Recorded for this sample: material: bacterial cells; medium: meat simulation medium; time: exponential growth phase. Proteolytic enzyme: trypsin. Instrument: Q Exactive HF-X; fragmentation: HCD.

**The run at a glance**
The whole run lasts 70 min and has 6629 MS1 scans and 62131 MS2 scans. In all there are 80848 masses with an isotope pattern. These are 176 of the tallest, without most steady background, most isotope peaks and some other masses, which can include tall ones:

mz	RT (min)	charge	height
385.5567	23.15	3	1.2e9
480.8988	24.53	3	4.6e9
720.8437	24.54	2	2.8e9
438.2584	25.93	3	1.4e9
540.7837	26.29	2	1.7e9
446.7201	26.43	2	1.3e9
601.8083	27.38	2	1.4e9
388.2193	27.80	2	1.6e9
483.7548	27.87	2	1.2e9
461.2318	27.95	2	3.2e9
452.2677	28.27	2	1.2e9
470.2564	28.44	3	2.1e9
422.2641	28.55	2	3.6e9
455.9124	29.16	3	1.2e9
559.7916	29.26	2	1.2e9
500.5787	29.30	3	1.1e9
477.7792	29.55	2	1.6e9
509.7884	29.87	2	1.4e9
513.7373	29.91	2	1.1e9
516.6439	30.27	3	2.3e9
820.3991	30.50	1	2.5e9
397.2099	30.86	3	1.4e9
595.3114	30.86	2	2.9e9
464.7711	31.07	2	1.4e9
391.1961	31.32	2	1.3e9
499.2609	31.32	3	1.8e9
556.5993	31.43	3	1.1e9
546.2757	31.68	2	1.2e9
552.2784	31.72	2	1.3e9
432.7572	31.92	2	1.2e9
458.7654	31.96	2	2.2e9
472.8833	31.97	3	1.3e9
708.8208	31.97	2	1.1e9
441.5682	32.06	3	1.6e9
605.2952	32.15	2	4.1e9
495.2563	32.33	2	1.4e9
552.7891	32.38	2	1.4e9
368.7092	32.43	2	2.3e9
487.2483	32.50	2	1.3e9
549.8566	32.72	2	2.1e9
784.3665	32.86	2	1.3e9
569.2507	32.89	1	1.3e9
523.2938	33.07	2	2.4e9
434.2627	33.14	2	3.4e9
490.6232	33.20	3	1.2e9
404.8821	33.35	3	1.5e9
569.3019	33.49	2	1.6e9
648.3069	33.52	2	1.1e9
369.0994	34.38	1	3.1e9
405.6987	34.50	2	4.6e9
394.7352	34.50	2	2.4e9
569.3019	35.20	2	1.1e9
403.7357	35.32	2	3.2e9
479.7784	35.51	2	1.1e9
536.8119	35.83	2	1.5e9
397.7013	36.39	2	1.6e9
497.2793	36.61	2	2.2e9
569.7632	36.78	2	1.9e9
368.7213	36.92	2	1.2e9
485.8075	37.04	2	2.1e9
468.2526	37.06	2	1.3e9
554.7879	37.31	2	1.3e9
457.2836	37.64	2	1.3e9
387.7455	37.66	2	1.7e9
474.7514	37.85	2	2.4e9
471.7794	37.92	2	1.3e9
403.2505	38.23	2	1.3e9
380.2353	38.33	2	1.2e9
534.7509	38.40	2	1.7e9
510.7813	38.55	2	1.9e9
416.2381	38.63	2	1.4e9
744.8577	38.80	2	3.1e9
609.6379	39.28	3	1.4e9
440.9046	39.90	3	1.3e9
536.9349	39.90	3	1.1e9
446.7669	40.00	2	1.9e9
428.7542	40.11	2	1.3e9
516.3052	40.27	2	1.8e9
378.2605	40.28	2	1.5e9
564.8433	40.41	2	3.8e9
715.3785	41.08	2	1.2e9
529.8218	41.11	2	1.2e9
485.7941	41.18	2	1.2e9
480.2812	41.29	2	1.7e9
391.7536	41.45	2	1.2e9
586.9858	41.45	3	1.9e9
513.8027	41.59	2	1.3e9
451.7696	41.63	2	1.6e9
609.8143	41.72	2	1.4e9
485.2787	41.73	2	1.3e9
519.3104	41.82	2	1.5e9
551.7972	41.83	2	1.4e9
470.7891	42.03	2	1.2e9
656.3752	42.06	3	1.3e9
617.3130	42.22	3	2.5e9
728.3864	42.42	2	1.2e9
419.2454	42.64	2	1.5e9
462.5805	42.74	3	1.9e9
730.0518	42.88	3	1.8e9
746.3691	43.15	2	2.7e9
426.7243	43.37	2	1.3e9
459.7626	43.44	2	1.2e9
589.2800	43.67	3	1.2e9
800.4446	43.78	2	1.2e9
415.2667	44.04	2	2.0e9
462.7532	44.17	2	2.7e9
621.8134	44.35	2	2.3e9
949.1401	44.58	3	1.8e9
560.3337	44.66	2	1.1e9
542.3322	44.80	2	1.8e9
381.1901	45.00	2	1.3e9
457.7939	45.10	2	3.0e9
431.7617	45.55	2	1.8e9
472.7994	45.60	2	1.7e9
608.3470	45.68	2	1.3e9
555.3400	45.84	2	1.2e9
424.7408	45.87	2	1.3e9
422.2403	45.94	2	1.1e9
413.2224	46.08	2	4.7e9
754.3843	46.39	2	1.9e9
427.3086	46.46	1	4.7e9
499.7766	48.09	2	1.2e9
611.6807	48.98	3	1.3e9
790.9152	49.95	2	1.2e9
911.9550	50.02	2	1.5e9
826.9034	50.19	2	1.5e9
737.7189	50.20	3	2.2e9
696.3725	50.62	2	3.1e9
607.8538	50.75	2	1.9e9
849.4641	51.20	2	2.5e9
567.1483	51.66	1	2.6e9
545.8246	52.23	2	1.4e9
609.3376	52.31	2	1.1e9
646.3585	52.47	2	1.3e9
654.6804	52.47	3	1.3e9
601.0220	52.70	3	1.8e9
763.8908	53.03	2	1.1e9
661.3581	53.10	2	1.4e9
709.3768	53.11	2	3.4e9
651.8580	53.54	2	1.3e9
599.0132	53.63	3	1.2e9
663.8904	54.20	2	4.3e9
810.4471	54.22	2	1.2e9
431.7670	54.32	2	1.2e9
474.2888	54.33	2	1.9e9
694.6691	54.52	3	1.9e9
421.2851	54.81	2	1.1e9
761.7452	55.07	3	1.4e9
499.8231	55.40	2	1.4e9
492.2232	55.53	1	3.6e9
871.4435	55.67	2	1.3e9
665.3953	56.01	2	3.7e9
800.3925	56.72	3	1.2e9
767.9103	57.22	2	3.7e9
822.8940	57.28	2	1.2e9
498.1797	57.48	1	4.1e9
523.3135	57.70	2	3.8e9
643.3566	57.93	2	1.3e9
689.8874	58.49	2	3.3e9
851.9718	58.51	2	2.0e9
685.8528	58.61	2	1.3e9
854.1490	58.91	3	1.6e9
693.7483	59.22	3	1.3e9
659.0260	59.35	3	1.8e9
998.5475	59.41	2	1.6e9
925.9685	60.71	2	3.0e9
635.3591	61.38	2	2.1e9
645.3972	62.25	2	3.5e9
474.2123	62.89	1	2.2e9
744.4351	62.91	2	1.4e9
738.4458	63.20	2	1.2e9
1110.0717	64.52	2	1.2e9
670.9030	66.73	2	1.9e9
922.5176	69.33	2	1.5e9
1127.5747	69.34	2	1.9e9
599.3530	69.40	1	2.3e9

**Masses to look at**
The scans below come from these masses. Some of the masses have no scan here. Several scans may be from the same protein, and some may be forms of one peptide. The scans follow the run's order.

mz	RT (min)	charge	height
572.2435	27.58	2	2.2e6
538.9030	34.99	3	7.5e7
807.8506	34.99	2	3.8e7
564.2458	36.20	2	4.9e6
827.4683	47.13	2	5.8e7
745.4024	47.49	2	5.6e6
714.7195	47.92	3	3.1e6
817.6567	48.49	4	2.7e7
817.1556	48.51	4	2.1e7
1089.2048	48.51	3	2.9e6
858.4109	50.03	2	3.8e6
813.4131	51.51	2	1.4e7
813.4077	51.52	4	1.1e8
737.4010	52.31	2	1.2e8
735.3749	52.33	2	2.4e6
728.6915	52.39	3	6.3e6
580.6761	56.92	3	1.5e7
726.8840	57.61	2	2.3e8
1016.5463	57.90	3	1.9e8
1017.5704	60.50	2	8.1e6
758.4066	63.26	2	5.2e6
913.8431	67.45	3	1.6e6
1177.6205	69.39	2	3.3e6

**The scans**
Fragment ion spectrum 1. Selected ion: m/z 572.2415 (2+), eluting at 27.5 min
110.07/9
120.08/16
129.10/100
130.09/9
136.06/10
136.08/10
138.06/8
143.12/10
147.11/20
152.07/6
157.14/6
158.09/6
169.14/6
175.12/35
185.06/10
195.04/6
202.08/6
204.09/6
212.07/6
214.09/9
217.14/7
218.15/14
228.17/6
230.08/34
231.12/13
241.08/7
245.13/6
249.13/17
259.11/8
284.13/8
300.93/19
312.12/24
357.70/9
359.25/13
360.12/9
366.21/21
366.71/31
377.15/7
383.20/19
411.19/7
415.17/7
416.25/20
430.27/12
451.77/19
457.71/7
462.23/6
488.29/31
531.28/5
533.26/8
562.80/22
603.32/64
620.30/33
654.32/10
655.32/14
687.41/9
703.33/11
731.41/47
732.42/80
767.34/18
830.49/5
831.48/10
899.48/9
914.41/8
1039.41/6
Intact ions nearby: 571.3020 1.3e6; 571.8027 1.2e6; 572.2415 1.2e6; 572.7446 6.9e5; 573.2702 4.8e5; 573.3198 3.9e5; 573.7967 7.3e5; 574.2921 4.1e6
Ranking:
#1 DNFM[+15.9949]SADEAK	near certain
From: ATP-dependent Clp protease proteolytic subunit (clpP, A0AAW9JQK9)
Peak identities: {"F immonium": 120.08, "y1-H2O": 129.10, "y1-NH3": 130.09, "y1": 147.11, "a2": 202.08, "b2-H2O": 212.07, "y2": 218.15, "b2": 230.08, "b3-NH3": 360.12, "b3": 377.15, "y8^2+": 457.71, "y4": 462.23, "y5": 533.26, "y6": 620.30, "y7-CH4SO": 703.33, "y7": 767.34, "y8": 914.41}

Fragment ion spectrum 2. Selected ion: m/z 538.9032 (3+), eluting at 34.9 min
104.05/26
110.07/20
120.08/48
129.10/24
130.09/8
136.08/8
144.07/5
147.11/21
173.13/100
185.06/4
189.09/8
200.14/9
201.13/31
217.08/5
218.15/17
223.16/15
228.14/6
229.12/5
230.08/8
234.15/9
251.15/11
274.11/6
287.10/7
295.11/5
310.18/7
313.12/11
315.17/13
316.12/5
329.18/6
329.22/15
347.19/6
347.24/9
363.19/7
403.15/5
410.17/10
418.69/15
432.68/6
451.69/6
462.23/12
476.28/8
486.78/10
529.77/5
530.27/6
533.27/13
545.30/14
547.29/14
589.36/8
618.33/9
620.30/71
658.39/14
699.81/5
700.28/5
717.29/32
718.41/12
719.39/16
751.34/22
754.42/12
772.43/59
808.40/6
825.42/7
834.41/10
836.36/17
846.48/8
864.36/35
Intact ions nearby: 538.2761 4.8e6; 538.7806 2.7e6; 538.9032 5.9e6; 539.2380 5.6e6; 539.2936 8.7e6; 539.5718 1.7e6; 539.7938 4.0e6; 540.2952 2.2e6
Relative to scan 1, this peptide measures about 471.22 Da heavier. The peaks in common include scan 1's y1, y2, y4, y5 and y6.
Ranking:
#1 DTDRDNFMSADEAK	near certain
From: ATP-dependent Clp protease proteolytic subunit (clpP, A0AAW9JQK9)
Peak identities: {"M immonium": 104.05, "F immonium": 120.08, "y1-H2O": 129.10, "y1-NH3": 130.09, "y1": 147.11, "a2": 189.09, "y2-H2O": 200.14, "y2-NH3": 201.13, "b2": 217.08, "y2": 218.15, "int(SAD)": 274.11, "int(ADE)": 316.12, "y3-H2O": 329.18, "int(SADE)": 403.15, "b7^2+": 432.68, "y4": 462.23, "y5": 533.27, "y6": 620.30, "y12^2+": 699.81, "b6": 717.29, "y7": 751.34, "a7": 836.36, "b7": 864.36}

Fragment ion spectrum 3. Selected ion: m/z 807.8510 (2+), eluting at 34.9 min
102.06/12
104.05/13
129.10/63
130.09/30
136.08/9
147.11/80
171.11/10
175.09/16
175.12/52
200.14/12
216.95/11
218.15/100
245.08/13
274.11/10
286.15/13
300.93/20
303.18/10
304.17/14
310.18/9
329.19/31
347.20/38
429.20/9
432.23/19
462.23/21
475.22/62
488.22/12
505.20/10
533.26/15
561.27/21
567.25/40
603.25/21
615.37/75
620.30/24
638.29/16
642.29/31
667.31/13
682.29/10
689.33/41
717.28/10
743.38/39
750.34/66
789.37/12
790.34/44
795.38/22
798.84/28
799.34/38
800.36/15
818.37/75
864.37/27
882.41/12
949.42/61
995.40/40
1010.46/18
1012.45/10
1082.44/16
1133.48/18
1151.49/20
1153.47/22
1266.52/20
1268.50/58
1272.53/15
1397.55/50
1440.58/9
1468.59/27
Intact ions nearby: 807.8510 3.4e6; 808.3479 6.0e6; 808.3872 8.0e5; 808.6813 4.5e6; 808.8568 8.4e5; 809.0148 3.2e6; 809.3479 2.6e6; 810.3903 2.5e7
The same neutral mass as scan 2, at another charge and at about the same time. Recurring here: that scan's b6, b7, y1, y2, y4, y5 and y6.
Ranking:
#1 DTDRDNFMSADEAK	near certain
From: ATP-dependent Clp protease proteolytic subunit (clpP, A0AAW9JQK9)
Peak identities: {"E immonium": 102.06, "M immonium": 104.05, "y1-H2O": 129.10, "y1-NH3": 130.09, "y1": 147.11, "y2-H2O": 200.14, "y2": 218.15, "int(DE)": 245.08, "int(SAD)": 274.11, "y3-H2O": 329.19, "y3": 347.20, "y4": 462.23, "b4": 488.22, "y5": 533.26, "b5": 603.25, "y6": 620.30, "y11^2+": 642.29, "b6": 717.28, "y13^2+": 750.34, "precursor-H2O^2+": 798.84, "precursor-NH3^2+": 799.34, "b7": 864.37, "b8": 995.40, "y9": 1012.45, "b9": 1082.44, "b10": 1153.47, "b11": 1268.50, "b12": 1397.55, "b13": 1468.59}

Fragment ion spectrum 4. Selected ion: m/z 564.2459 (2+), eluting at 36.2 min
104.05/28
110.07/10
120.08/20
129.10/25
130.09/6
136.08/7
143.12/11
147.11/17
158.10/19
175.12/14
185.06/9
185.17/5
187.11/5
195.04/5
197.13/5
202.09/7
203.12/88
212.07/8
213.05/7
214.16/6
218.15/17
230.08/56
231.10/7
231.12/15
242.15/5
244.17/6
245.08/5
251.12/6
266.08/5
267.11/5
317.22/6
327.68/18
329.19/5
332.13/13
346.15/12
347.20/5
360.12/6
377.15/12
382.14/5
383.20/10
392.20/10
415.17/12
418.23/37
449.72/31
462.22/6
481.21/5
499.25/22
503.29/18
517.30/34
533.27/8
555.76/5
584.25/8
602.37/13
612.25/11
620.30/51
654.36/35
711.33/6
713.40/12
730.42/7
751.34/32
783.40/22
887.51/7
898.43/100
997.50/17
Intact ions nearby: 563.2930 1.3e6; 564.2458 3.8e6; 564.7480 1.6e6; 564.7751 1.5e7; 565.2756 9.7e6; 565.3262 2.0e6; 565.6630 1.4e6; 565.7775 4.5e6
Against scan 1, the neutral mass is about 15.99 Da lighter. Recurring here: scan 1's b2, b3, y1, y2, y4, y5 and y6. Moved by the same mass: scan 1's y7 to 751.34.
Ranking:
#1 DNFMSADEAK	near certain
From: ATP-dependent Clp protease proteolytic subunit (clpP, A0AAW9JQK9)
Peak identities: {"M immonium": 104.05, "F immonium": 120.08, "y1-H2O": 129.10, "y1-NH3": 130.09, "y1": 147.11, "a2": 202.09, "b2-H2O": 212.07, "b2-NH3": 213.05, "y2": 218.15, "b2": 230.08, "y3-H2O": 329.19, "y3": 347.20, "b3-NH3": 360.12, "b3": 377.15, "y4": 462.22, "y5": 533.27, "y6": 620.30, "y7": 751.34}
Likely also present: MVDEHVGWR (2+), giving y1 175.12, b3 346.15, y3 418.23, y4 517.30, b5 612.25, y5 654.36, b6 711.33, y6 783.40, y7 898.43, y8 997.50

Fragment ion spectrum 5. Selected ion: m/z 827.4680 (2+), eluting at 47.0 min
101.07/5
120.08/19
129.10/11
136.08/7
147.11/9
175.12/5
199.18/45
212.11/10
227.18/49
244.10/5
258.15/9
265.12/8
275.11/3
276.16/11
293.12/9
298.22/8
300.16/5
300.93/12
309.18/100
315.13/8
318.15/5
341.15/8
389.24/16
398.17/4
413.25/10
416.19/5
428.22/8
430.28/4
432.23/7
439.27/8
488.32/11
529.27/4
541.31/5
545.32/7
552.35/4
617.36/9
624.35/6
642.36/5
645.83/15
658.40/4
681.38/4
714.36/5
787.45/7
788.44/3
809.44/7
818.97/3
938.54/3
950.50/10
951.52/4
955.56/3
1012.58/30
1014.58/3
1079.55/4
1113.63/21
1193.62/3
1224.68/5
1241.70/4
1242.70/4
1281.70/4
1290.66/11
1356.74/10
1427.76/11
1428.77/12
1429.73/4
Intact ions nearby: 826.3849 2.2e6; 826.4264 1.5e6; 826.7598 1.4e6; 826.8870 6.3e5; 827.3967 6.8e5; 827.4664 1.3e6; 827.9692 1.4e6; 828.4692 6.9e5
Ranking:
#1 ILADQTGQPIEVIEK	near certain
From: ATP-dependent Clp protease proteolytic subunit (clpP, A0AAW9JQK9)
Peak identities: {"Q immonium": 101.07, "y1-H2O": 129.10, "y1": 147.11, "a2": 199.18, "b2": 227.18, "y2-H2O": 258.15, "y2": 276.16, "b3": 298.22, "int(LAD)": 300.16, "int(ADQ)": 315.13, "y3": 389.24, "b4": 413.25, "int(ADQT)": 416.19, "int(LADQ)": 428.22, "y4": 488.32, "b5": 541.31, "int(PIEVI)": 552.35, "y5": 617.36, "b6-H2O": 624.35, "b6": 642.36, "y8-NH3": 938.54, "y8": 955.56, "y9": 1012.58, "y10": 1113.63, "y11-NH3": 1224.68, "y11": 1241.70, "y11 13C": 1242.70, "y12": 1356.74, "y13": 1427.76, "y13 13C": 1428.77}

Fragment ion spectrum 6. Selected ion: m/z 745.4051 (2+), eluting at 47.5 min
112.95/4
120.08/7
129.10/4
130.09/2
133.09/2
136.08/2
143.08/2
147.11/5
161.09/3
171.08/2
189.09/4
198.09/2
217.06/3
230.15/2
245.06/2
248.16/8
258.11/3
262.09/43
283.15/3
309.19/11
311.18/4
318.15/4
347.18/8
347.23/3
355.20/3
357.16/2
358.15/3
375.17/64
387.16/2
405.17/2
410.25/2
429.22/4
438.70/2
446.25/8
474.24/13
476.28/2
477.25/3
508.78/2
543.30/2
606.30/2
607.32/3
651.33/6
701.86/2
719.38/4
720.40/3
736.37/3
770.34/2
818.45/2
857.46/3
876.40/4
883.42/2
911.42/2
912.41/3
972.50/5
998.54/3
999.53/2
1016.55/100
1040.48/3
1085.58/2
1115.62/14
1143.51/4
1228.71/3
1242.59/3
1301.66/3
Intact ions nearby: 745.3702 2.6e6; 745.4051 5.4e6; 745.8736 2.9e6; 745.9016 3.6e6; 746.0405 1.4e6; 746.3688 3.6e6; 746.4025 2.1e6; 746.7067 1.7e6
Ranking:
#1 M[+15.9949]NLVPTVIEQSSR	very likely
From: ATP-dependent Clp protease proteolytic subunit (clpP, A0AAW9JQK9)
Peak identities: {"b2-CH4SO": 198.09, "b2-NH3": 245.06, "int(EQ)": 258.11, "b2": 262.09, "b3-CH4SO": 311.18, "a3": 347.18, "b3-H2O": 357.16, "b3-NH3": 358.15, "b3": 375.17, "b4-CH4SO": 410.25, "a4": 446.25, "b4": 474.24, "y4": 477.25, "y9^2+": 508.78, "y5": 606.30, "y6": 719.38, "y7": 818.45, "y9-H2O": 998.54, "y9-NH3": 999.53, "y9": 1016.55, "y10": 1115.62, "y11": 1228.71}

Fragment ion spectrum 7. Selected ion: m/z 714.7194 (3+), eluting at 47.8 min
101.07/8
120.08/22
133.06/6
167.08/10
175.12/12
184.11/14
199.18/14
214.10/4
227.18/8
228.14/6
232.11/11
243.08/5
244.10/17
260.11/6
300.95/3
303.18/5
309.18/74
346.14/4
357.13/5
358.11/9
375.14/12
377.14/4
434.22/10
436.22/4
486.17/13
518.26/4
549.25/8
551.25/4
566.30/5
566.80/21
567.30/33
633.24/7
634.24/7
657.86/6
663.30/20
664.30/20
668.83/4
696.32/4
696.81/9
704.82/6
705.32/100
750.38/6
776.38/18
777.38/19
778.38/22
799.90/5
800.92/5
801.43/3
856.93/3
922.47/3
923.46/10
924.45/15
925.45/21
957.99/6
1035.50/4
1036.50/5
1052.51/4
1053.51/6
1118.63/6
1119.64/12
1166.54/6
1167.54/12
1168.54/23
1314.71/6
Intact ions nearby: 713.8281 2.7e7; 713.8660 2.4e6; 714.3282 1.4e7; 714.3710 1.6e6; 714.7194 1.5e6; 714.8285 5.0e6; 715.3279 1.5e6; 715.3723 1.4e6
Ranking:
#1 ILADQTGQPIEVIEKDTDR at M+1	very likely
From: ATP-dependent Clp protease proteolytic subunit (clpP, A0AAW9JQK9)
Peak identities: {"Q immonium": 101.07, "y1": 175.12, "a2": 199.18, "b2": 227.18, "y11^2+": 657.86, "y16^2+": 922.47, "y17^2+": 957.99, "y11": 1314.71}

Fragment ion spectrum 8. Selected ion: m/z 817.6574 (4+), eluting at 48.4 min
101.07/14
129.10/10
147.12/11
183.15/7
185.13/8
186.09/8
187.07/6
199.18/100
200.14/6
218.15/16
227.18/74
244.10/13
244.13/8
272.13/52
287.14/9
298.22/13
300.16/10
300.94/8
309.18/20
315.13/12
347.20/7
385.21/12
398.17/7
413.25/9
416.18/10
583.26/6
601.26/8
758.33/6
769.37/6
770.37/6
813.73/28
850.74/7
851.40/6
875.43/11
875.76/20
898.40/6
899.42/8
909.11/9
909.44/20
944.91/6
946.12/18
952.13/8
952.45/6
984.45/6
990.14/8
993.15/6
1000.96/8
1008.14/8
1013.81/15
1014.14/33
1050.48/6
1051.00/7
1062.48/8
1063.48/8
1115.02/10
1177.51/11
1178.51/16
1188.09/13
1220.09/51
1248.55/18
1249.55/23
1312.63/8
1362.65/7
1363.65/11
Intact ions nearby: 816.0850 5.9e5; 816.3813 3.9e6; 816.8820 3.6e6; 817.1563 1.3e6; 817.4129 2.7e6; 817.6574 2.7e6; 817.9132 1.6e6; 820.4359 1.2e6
Ranking:
#1 ILADQTGQPIEVIEKDTDRDNFM[+15.9949]SADEAK at M+2	very likely
From: ATP-dependent Clp protease proteolytic subunit (clpP, A0AAW9JQK9)
Peak identities: {"Q immonium": 101.07, "y1-H2O": 129.10, "y1": 147.12, "int(LA)": 185.13, "int(GQ)": 186.09, "int(AD)": 187.07, "a2": 199.18, "y2-H2O": 200.14, "y2": 218.15, "b2": 227.18, "int(DQ)": 244.10, "int(KD)": 244.13, "int(QTG)": 287.14, "b3": 298.22, "int(LAD)": 300.16, "int(ADQ)": 315.13, "y3": 347.20, "b4": 413.25, "int(ADQT)": 416.18, "y13^2+": 758.33, "y21^3+": 813.73, "y23^3+": 875.43, "y23^3+ 13C": 875.76, "y24^3+": 909.11, "y24^3+ 13C": 909.44, "y26^3+": 990.14, "y17^2+": 1000.96, "y27^3+": 1013.81, "y18^2+": 1050.48, "y19^2+": 1115.02, "y21-CH4SO^2+": 1188.09, "y21^2+": 1220.09, "y23^2+": 1312.63}

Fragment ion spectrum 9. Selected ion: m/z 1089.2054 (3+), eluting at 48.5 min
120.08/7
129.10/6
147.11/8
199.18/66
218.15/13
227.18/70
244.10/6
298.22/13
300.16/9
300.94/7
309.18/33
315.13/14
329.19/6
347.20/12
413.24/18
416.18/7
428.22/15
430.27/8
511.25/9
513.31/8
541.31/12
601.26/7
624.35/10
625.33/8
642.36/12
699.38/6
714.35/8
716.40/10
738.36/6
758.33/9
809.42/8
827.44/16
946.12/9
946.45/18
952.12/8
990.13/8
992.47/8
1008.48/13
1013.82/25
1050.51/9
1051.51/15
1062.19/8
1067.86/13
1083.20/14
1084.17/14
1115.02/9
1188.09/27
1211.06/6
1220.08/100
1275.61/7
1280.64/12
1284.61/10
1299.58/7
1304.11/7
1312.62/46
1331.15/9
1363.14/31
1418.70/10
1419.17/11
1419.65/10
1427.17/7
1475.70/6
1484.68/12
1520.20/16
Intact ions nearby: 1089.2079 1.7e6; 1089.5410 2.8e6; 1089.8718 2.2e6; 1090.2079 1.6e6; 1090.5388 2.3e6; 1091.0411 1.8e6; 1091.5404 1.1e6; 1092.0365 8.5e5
Against scan 5, the neutral mass is about 1611.67 Da heavier. Recurring here: scan 5's b2, b3, b4, b5, b6 and y1.
Ranking:
#1 ILADQTGQPIEVIEKDTDRDNFM[+15.9949]SADEAK	very likely
From: ATP-dependent Clp protease proteolytic subunit (clpP, A0AAW9JQK9)
Peak identities: {"F immonium": 120.08, "y1-H2O": 129.10, "y1": 147.11, "a2": 199.18, "y2": 218.15, "b2": 227.18, "int(DQ)": 244.10, "b3": 298.22, "int(LAD)": 300.16, "int(ADQ)": 315.13, "y3-H2O": 329.19, "y3": 347.20, "b4": 413.24, "int(ADQT)": 416.18, "int(LADQ)": 428.22, "a5": 513.31, "b5": 541.31, "b6-H2O": 624.35, "b6-NH3": 625.33, "b6": 642.36, "b7": 699.38, "y13^2+": 758.33, "b8-H2O": 809.42, "b8": 827.44, "y26^3+": 990.13, "y27^3+": 1013.82, "precursor-CH4SO^3+": 1067.86, "precursor-H2O^3+": 1083.20, "y19^2+": 1115.02, "y21-H2O^2+": 1211.06, "y21^2+": 1220.08, "y22-NH3^2+": 1275.61, "y11": 1299.58, "y23-NH3^2+": 1304.11, "y23^2+": 1312.62, "y24-CH4SO^2+": 1331.15, "y24^2+": 1363.14, "y25^2+": 1427.17, "y26-H2O^2+": 1475.70, "y26^2+": 1484.68, "y27^2+": 1520.20}

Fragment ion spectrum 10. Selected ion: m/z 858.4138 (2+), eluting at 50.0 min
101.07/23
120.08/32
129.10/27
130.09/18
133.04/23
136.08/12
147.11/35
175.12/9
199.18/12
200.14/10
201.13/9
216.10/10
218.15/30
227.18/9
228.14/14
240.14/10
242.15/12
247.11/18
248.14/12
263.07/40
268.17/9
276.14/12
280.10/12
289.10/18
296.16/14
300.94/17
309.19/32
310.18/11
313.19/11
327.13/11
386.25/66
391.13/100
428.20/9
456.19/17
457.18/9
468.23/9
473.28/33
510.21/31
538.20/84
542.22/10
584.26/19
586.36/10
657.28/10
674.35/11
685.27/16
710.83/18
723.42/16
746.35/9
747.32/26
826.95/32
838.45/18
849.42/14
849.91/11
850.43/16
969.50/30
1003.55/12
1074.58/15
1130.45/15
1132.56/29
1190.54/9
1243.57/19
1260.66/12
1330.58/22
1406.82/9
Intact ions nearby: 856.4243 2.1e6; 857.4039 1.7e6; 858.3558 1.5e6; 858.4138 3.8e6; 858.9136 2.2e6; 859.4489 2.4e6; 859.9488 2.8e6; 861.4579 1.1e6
Ranking:
#1 [-17.0265]-QLAC[+57.0215]QYMDHLSPAAK	near certain
From: Shikimate dehydrogenase (NADP(+)) (aroE, A0AAW9JZ82)
Peak identities: {"Q immonium": 101.07, "y1-H2O": 129.10, "y1-NH3": 130.09, "C(cam) immonium": 133.04, "Y immonium": 136.08, "y1": 147.11, "y2-H2O": 200.14, "y2-NH3": 201.13, "y2": 218.15, "int(PAA)": 240.14, "a3": 268.17, "b3": 296.16, "y4": 386.25, "a4": 428.20, "b4": 456.19, "y5": 473.28, "int(QYMD)": 538.20, "b5": 584.26, "y6": 586.36, "b11-NH3^2+": 657.28, "y12^2+": 710.83, "y7": 723.42, "y13^2+": 746.35, "b6": 747.32, "y8": 838.45, "y9": 969.50, "b9": 1130.45, "y10": 1132.56, "b11": 1330.58}

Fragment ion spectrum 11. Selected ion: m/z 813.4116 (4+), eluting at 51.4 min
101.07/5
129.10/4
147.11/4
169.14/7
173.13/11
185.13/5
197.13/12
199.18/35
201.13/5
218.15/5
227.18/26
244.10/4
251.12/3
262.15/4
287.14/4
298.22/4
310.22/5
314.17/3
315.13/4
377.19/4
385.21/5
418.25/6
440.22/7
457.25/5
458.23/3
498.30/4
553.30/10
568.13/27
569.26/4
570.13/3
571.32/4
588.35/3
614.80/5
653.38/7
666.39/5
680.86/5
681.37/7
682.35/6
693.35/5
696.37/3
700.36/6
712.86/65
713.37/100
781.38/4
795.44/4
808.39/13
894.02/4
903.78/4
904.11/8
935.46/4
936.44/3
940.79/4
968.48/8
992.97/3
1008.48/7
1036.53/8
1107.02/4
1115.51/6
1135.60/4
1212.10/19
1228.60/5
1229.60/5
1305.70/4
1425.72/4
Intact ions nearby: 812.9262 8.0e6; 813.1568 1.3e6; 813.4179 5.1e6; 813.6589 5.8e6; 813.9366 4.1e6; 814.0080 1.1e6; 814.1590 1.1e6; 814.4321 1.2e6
Ranking:
#1 ILADQTGQPIEVIEKDTDRDNFMSADEAK at M+1	very likely
From: ATP-dependent Clp protease proteolytic subunit (clpP, A0AAW9JQK9)
Peak identities: {"Q immonium": 101.07, "y1-H2O": 129.10, "y1": 147.11, "a2": 199.18, "y2-NH3": 201.13, "y2": 218.15, "b2": 227.18, "int(QTG)": 287.14, "b3": 298.22, "int(ADQ)": 315.13, "b7-H2O": 681.37, "b7-NH3": 682.35, "y21^3+": 808.39, "y24^3+": 903.78, "y24^3+ 13C": 904.11, "b26^3+": 968.48, "y17^2+": 992.97, "y27^3+": 1008.48, "y19^2+": 1107.02, "y21^2+": 1212.10}

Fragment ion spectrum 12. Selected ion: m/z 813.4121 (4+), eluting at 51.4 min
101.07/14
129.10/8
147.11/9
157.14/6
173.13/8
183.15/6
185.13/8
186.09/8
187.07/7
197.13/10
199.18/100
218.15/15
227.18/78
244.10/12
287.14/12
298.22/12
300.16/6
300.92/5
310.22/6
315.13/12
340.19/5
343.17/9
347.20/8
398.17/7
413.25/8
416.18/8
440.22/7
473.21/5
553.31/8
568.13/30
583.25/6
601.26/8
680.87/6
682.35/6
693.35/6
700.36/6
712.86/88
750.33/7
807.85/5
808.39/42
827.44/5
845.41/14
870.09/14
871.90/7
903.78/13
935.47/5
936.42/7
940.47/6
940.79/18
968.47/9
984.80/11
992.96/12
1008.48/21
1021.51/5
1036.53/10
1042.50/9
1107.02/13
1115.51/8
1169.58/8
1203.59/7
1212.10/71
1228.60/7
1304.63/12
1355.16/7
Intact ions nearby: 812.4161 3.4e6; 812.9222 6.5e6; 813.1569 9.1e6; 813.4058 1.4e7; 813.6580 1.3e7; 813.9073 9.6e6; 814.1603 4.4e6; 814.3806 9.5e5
Ranking:
#1 ILADQTGQPIEVIEKDTDRDNFMSADEAK at M+1	near certain
From: ATP-dependent Clp protease proteolytic subunit (clpP, A0AAW9JQK9)
Peak identities: {"Q immonium": 101.07, "y1-H2O": 129.10, "y1": 147.11, "int(LA-CO)": 157.14, "int(LA)": 185.13, "int(GQ)": 186.09, "int(AD)": 187.07, "a2": 199.18, "y2": 218.15, "b2": 227.18, "int(DQ)": 244.10, "int(QTG)": 287.14, "b3": 298.22, "int(LAD)": 300.16, "int(ADQ)": 315.13, "int(PIE)": 340.19, "y3": 347.20, "b4": 413.25, "int(ADQT)": 416.18, "b7-NH3": 682.35, "y13^2+": 750.33, "y14^2+": 807.85, "y21^3+": 808.39, "b8": 827.44, "y23^3+": 870.09, "y15^2+": 871.90, "y24^3+": 903.78, "y16^2+": 936.42, "b26^3+": 968.47, "y26^3+": 984.80, "y17^2+": 992.96, "y27^3+": 1008.48, "y18^2+": 1042.50, "y19^2+": 1107.02, "y21-NH3^2+": 1203.59, "y21^2+": 1212.10, "y23^2+": 1304.63, "y24^2+": 1355.16}

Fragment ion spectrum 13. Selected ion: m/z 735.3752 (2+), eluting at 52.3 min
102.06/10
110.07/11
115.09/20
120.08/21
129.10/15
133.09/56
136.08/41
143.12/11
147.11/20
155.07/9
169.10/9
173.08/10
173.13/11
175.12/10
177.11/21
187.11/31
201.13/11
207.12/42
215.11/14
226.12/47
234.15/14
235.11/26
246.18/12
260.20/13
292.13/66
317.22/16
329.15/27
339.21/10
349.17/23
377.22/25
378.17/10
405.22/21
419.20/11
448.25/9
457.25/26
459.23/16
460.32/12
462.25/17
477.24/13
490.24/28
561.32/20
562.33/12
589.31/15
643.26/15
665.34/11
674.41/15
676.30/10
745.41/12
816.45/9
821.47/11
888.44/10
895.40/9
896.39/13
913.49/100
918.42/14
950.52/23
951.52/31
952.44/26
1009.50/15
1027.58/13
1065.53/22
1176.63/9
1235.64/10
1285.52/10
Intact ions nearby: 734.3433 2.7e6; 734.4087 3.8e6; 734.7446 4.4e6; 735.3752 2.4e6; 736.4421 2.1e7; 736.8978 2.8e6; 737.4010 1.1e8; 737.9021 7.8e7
Ranking:
#1 AYGLIDEIM[+15.9949]VN[+0.9840]SK	near certain
From: ATP-dependent Clp protease proteolytic subunit (clpP, A0AAW9JQK9)
Peak identities: {"E immonium": 102.06, "y1-H2O": 129.10, "Y immonium": 136.08, "y1": 147.11, "a2": 207.12, "y2": 234.15, "b2": 235.11, "b3": 292.13, "a4": 377.22, "b4": 405.22, "y4": 448.25, "y8-CH4SO": 888.44, "y8": 952.44, "y9": 1065.53, "y11": 1235.64}

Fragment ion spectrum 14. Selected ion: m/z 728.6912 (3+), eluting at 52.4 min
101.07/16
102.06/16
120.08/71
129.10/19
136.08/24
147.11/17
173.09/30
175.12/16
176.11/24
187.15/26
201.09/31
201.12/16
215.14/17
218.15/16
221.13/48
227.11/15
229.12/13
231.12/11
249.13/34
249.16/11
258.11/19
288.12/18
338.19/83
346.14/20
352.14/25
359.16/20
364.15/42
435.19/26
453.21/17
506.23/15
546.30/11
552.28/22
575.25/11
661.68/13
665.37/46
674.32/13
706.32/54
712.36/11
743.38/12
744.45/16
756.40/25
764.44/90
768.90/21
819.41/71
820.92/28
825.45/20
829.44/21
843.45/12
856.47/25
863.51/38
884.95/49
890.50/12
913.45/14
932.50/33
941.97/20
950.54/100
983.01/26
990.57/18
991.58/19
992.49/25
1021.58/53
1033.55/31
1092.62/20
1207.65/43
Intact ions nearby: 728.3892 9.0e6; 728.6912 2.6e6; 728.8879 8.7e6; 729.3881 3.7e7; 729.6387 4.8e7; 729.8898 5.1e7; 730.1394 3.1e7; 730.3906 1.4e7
Ranking:
#1 AETGC[+57.0215]DIQLHDLADEDLLR	toss-up
From: Shikimate dehydrogenase (NADP(+)) (aroE, A0AAW9JZ82), if the peptide is right
Peak identities: {"Q immonium": 101.07, "E immonium": 102.06, "a2": 173.09, "y1": 175.12, "b2": 201.09, "b4": 359.16, "y15^2+": 913.45, "y16^2+": 941.97, "y17^2+": 992.49}
Likely also present: FTDAASVVIVDYR (2+), giving b2 249.13, y2 338.19, b3 364.15, b4 435.19, y3 453.21, b5 506.23, y4 552.28, y5 665.37, y6 764.44, y7 863.51, y8 950.54, y9 1021.58, y10 1092.62, y11 1207.65

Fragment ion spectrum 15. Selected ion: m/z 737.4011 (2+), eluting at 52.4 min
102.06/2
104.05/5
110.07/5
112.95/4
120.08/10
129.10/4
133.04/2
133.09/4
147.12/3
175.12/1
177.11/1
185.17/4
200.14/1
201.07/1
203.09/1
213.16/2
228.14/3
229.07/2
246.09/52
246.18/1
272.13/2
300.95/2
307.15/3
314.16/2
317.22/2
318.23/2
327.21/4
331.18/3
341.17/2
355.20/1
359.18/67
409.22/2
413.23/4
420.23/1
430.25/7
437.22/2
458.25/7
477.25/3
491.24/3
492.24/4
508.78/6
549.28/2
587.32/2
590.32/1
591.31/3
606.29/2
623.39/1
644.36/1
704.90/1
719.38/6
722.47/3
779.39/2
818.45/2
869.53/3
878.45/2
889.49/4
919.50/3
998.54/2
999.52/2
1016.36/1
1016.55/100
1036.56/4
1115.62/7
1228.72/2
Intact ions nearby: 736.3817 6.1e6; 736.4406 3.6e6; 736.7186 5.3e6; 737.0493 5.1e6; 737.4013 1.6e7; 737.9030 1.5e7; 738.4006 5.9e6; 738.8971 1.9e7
Relative to scan 6, this peptide measures about 16.01 Da lighter. The peaks in common include that scan's y4, y5, y6, y7, y9, y9^2+, y10 and y11.
Ranking:
#1 MNLVPTVIEQSSR	near certain
From: ATP-dependent Clp protease proteolytic subunit (clpP, A0AAW9JQK9)
Peak identities: {"E immonium": 102.06, "M immonium": 104.05, "y1": 175.12, "int(LV-CO)": 185.17, "int(NL-CO)": 200.14, "int(LV)": 213.16, "int(NL)": 228.14, "b2-NH3": 229.07, "b2": 246.09, "int(NLV)": 327.21, "a3": 331.18, "b3-H2O": 341.17, "b3": 359.18, "a4": 430.25, "b4": 458.25, "y4": 477.25, "y9^2+": 508.78, "y5": 606.29, "y6": 719.38, "y7": 818.45, "y8": 919.50, "y9-H2O": 998.54, "y9-NH3": 999.52, "y9": 1016.55, "y10": 1115.62, "y11": 1228.72}

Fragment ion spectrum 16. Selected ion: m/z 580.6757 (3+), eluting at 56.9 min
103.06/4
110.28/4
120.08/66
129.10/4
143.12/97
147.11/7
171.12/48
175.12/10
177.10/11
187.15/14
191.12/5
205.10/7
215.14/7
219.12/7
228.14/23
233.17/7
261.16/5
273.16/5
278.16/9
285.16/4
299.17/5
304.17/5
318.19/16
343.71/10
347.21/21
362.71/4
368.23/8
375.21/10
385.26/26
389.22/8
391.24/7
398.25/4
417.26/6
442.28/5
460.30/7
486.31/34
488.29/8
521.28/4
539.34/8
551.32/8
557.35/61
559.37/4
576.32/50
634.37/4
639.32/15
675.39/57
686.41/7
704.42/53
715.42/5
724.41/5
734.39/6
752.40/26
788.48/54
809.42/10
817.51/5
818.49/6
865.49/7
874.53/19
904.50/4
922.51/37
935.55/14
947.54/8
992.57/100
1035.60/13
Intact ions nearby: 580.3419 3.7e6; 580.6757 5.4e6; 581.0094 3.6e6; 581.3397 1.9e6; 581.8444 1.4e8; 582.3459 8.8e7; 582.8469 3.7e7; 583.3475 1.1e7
Ranking:
#1 ITGHTELIGLFATPIR at M+1	near certain
From: Shikimate dehydrogenase (NADP(+)) (aroE, A0AAW9JZ82)
Peak identities: {"F immonium": 120.08, "y1": 175.12, "a2": 187.15, "b2": 215.14, "int(GLF)": 318.19, "y6-H2O^2+": 343.71, "y3-NH3": 368.23, "y3": 385.26, "y4": 486.31, "y5-H2O": 539.34, "y5": 557.35, "b6": 639.32, "y6-H2O": 686.41, "y6": 704.42, "a7": 724.41, "b7-H2O": 734.39, "b7": 752.40, "y7": 817.51, "b8": 865.49, "y8": 874.53, "b9-H2O": 904.50, "b9": 922.51, "b10": 1035.60}

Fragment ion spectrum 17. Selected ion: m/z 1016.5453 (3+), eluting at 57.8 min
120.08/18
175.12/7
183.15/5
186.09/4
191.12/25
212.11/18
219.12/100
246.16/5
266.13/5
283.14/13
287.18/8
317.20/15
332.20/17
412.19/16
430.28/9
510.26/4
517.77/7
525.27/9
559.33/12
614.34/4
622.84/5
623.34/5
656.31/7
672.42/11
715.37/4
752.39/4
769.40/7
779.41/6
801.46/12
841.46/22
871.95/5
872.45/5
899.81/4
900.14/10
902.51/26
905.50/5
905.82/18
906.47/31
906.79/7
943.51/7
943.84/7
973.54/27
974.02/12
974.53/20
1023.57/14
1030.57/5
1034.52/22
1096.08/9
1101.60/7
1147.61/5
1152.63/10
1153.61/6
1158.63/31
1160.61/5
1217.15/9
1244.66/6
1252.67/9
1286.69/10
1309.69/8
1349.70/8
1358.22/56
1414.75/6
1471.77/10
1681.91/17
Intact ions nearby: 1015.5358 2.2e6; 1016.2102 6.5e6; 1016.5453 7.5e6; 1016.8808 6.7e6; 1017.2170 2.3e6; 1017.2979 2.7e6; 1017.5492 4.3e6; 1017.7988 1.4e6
Ranking:
#1 FALPNAEIMIHQPLGGAQGQATEIEIAAR at M+1	near certain
From: ATP-dependent Clp protease proteolytic subunit (clpP, A0AAW9JQK9)
Peak identities: {"F immonium": 120.08, "y1": 175.12, "int(NA)": 186.09, "a2": 191.12, "int(PN)": 212.11, "b2": 219.12, "y2": 246.16, "int(HQ)": 266.13, "int(PNA)": 283.14, "y3": 317.20, "b3": 332.20, "int(PNAE)": 412.19, "y4": 430.28, "int(MIHQ)": 510.26, "int(PNAEI)": 525.27, "y5": 559.33, "b6": 614.34, "int(PNAEIM)": 656.31, "y6": 672.42, "y7": 801.46, "y17^2+": 841.46, "b17-NH3^2+": 872.45, "y8": 902.51, "y18^2+": 905.50, "y26^3+": 905.82, "y27^3+": 943.51, "y9": 973.54, "y19^2+": 974.02, "y20^2+": 1030.57, "y21^2+": 1096.08, "y10": 1101.60, "y22^2+": 1152.63, "y11": 1158.63, "y23^2+": 1217.15, "b24^2+": 1244.66, "y24^2+": 1252.67, "y12": 1286.69, "y25^2+": 1309.69, "y26-NH3^2+": 1349.70, "y26^2+": 1358.22, "y14": 1414.75, "y15": 1471.77, "y17": 1681.91}

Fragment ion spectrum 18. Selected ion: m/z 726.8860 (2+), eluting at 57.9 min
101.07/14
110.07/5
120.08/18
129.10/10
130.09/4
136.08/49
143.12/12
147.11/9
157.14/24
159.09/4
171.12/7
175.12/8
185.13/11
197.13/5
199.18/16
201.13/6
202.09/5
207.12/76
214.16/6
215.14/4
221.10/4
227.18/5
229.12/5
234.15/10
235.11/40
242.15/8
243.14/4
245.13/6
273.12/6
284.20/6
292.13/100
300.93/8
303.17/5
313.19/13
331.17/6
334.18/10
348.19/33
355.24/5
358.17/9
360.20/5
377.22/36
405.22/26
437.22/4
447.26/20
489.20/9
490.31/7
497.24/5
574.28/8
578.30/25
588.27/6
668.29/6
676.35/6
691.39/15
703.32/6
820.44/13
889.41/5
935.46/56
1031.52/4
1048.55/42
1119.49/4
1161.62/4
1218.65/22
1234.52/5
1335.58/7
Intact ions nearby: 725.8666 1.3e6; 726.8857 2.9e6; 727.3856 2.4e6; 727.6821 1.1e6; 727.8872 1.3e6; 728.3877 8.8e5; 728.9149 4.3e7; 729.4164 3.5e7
Compared with scan 13, the neutral mass is about 16.98 Da lighter. Recurring here: that scan's b2, b3, b4, y1 and y2. Shifted by that mass: scan 13's y8 to 935.46, y9 to 1048.55, y11 to 1218.65.
Ranking:
#1 AYGLIDEIMVNSK	near certain
From: ATP-dependent Clp protease proteolytic subunit (clpP, A0AAW9JQK9)
Peak identities: {"y1-H2O": 129.10, "y1-NH3": 130.09, "Y immonium": 136.08, "int(GL-CO)": 143.12, "y1": 147.11, "int(GL)": 171.12, "int(LI-CO)": 199.18, "int(ID-CO)": 201.13, "int(NS)": 202.09, "a2": 207.12, "int(EI-CO)": 215.14, "int(YG)": 221.10, "int(LI)": 227.18, "int(ID)": 229.12, "y2": 234.15, "b2": 235.11, "int(EI)": 243.14, "int(IM)": 245.13, "int(GLI)": 284.20, "b3": 292.13, "y3-NH3": 331.17, "int(YGL)": 334.18, "y3": 348.19, "int(IDE)": 358.17, "a4": 377.22, "b4": 405.22, "y4": 447.26, "y5": 578.30, "y6": 691.39, "y7": 820.44, "y8": 935.46, "y9-NH3": 1031.52, "y9": 1048.55, "y11": 1218.65}

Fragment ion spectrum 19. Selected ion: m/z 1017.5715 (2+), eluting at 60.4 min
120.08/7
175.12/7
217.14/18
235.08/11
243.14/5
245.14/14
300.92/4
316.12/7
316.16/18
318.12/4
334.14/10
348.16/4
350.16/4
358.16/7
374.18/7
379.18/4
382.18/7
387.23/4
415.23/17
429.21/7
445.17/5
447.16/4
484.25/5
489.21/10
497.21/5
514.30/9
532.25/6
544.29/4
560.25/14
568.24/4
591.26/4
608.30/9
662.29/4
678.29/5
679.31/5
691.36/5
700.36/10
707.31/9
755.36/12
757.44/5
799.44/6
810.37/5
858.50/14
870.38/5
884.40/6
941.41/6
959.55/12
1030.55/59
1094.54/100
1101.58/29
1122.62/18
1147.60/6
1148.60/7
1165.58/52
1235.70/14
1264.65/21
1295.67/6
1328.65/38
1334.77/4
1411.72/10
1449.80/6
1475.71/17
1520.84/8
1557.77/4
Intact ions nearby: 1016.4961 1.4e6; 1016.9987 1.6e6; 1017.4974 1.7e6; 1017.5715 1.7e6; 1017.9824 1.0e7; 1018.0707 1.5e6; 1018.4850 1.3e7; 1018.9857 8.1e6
Ranking:
#1 SDLVVADVIYTPSETALLK	near certain
From: Shikimate dehydrogenase (NADP(+)) (aroE, A0AAW9JZ82)
Peak identities: {"b3": 316.16, "a4": 387.23, "b4": 415.23, "b5": 514.30, "b7": 700.36, "b8": 799.44, "y8": 858.50, "y9": 959.55, "y10": 1122.62, "y11": 1235.70, "y12": 1334.77, "y13": 1449.80, "y14": 1520.84}
Likely also present: MLEDAFYAPLEFGTAGM[+15.9949]R (2+), giving y1 175.12, b2 245.14, b3 374.18, y3 379.18, b4 489.21, b5 560.25, b6 707.31, y7 755.36, b7 870.38, y8 884.40, b8 941.41, y10 1094.54, y11 1165.58, y12 1328.65, y13 1475.71

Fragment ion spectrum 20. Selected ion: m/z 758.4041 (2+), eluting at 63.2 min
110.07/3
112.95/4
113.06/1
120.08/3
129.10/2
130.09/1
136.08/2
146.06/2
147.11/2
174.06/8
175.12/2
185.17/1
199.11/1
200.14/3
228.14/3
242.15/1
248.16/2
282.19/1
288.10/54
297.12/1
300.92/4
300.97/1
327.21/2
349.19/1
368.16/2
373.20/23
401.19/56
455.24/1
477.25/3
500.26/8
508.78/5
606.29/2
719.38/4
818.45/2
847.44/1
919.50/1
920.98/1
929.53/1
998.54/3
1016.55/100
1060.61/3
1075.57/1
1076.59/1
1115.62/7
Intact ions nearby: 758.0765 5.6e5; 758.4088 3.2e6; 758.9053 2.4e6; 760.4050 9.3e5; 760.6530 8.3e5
Relative to scan 15, this peptide measures about 42.01 Da heavier. Recurring here: that scan's y4, y5, y6, y7, y8, y9, y9^2+ and y10. Moved by the same mass: scan 15's b2 to 288.10, b3 to 401.19, b4 to 500.26.
Ranking:
#1 [+42.0106]-MNLVPTVIEQSSR	near certain
From: ATP-dependent Clp protease proteolytic subunit (clpP, A0AAW9JQK9)
Peak identities: {"a1": 146.06, "b1": 174.06, "y1": 175.12, "int(PT)": 199.11, "int(NL-CO)": 200.14, "int(NL)": 228.14, "b2": 288.10, "int(NLV)": 327.21, "y3": 349.19, "a3": 373.20, "b3": 401.19, "y4": 477.25, "b4": 500.26, "y9^2+": 508.78, "y5": 606.29, "y6": 719.38, "y7": 818.45, "y8": 919.50, "y9-H2O": 998.54, "y9": 1016.55, "y10": 1115.62}

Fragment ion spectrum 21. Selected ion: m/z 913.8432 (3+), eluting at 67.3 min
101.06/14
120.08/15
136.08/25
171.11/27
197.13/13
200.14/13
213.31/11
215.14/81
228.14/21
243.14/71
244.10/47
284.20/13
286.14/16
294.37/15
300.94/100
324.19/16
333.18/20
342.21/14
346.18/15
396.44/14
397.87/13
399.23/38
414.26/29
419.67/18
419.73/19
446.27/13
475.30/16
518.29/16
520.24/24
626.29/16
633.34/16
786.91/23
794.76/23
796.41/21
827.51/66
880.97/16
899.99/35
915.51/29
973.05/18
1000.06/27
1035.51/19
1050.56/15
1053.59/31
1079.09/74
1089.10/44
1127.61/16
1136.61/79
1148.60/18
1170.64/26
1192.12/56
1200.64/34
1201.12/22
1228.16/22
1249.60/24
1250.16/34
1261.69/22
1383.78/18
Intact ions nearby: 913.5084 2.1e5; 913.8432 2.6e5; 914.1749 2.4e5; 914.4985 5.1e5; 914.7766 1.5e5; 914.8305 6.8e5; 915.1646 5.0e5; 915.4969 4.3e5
Ranking:
#1 LGLDYAYLAFEVGKEELPAAIQSIK at M+1	very likely
From: Shikimate dehydrogenase (NADP(+)) (aroE, A0AAW9JZ82)
Peak identities: {"F immonium": 120.08, "Y immonium": 136.08, "b2": 171.11, "b3": 284.20, "int(GLD)": 286.14, "b4": 399.23, "y8^2+": 414.26, "y4": 475.30, "y8": 827.51, "y17^2+": 915.51, "y19^2+": 1053.59, "y20^2+": 1089.10, "y21^2+": 1170.64, "y22^2+": 1228.16}

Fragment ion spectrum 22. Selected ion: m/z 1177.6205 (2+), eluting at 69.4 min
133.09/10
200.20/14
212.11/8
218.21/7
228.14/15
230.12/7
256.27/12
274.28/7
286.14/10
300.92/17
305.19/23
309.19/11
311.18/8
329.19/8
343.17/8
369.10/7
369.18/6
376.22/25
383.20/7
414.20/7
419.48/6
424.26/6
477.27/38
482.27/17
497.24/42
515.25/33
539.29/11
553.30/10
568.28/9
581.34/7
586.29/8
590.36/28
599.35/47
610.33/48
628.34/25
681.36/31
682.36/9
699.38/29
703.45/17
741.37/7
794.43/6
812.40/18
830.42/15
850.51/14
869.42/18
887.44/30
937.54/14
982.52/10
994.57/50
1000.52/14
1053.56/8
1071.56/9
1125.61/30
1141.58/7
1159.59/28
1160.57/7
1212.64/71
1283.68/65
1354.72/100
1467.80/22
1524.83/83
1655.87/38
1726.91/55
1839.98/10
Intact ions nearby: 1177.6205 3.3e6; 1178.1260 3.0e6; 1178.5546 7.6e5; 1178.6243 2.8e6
Ranking:
#1 ADVQTIAMGIAASMGSFLLTAGTK	near certain
From: ATP-dependent Clp protease proteolytic subunit (clpP, A0AAW9JQK9)
Peak identities: {"int(QT-H2O)": 212.11, "int(VQ)": 228.14, "int(QT)": 230.12, "b3": 286.14, "y3": 305.19, "int(VQT-H2O)": 311.18, "int(VQT)": 329.19, "int(DVQ)": 343.17, "y4": 376.22, "b4": 414.20, "y5": 477.27, "b5-H2O": 497.24, "b5": 515.25, "y6": 590.36, "b6-H2O": 610.33, "b6": 628.34, "b7-H2O": 681.36, "b7-NH3": 682.36, "b7": 699.38, "y7": 703.45, "b8-H2O": 812.40, "b8": 830.42, "y8": 850.51, "b9-H2O": 869.42, "b9": 887.44, "y9": 937.54, "b10-H2O": 982.52, "y10": 994.57, "b10": 1000.52, "b11-H2O": 1053.56, "b11": 1071.56, "y11": 1125.61, "y12": 1212.64, "y13": 1283.68, "y14": 1354.72, "y15": 1467.80, "y16": 1524.83, "y17": 1655.87, "y18": 1726.91, "y19": 1839.98}

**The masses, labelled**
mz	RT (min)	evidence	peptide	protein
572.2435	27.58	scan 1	DNFM[+15.9949]SADEAK	clpP
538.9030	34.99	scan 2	DTDRDNFMSADEAK	clpP
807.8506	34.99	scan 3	DTDRDNFMSADEAK	clpP
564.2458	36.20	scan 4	DNFMSADEAK	clpP
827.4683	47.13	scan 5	ILADQTGQPIEVIEK	clpP
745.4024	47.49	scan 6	M[+15.9949]NLVPTVIEQSSR	clpP
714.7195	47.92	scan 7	ILADQTGQPIEVIEKDTDR at M+1	clpP
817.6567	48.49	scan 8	ILADQTGQPIEVIEKDTDRDNFM[+15.9949]SADEAK at M+2	clpP
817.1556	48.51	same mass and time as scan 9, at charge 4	ILADQTGQPIEVIEKDTDRDNFM[+15.9949]SADEAK	clpP
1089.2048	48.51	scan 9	ILADQTGQPIEVIEKDTDRDNFM[+15.9949]SADEAK	clpP
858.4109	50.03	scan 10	[-17.0265]-QLAC[+57.0215]QYMDHLSPAAK	aroE
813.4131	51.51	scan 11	ILADQTGQPIEVIEKDTDRDNFMSADEAK at M+1	clpP
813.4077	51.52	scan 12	ILADQTGQPIEVIEKDTDRDNFMSADEAK at M+1	clpP
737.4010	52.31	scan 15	MNLVPTVIEQSSR	clpP
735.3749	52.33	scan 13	AYGLIDEIM[+15.9949]VN[+0.9840]SK	clpP
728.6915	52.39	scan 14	AETGC[+57.0215]DIQLHDLADEDLLR (uncertain)	aroE, if the peptide is right
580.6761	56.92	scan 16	ITGHTELIGLFATPIR at M+1	aroE
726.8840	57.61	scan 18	AYGLIDEIMVNSK	clpP
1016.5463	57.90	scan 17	FALPNAEIMIHQPLGGAQGQATEIEIAAR at M+1	clpP
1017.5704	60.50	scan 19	SDLVVADVIYTPSETALLK	aroE
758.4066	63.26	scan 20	[+42.0106]-MNLVPTVIEQSSR	clpP
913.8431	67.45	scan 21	LGLDYAYLAFEVGKEELPAAIQSIK at M+1	aroE
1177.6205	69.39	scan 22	ADVQTIAMGIAASMGSFLLTAGTK	clpP

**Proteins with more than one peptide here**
- Scans 1, 2, 3, 4, 5, 6, 7, 8, 9, 11, 12, 13, 15, 17, 18, 20 and 22: 9 peptides of ATP-dependent Clp protease proteolytic subunit (clpP, A0AAW9JQK9). These scans cover residues 1-13, 86-109, 113-141 and 153-194 of its 198 residues.
- Scans 10, 16, 19 and 21: 4 peptides of Shikimate dehydrogenase (NADP(+)) (aroE, A0AAW9JZ82). These scans cover residues 5-20, 35-59, 74-88 and 227-245 of its 287 residues. Scan 14 may belong here too.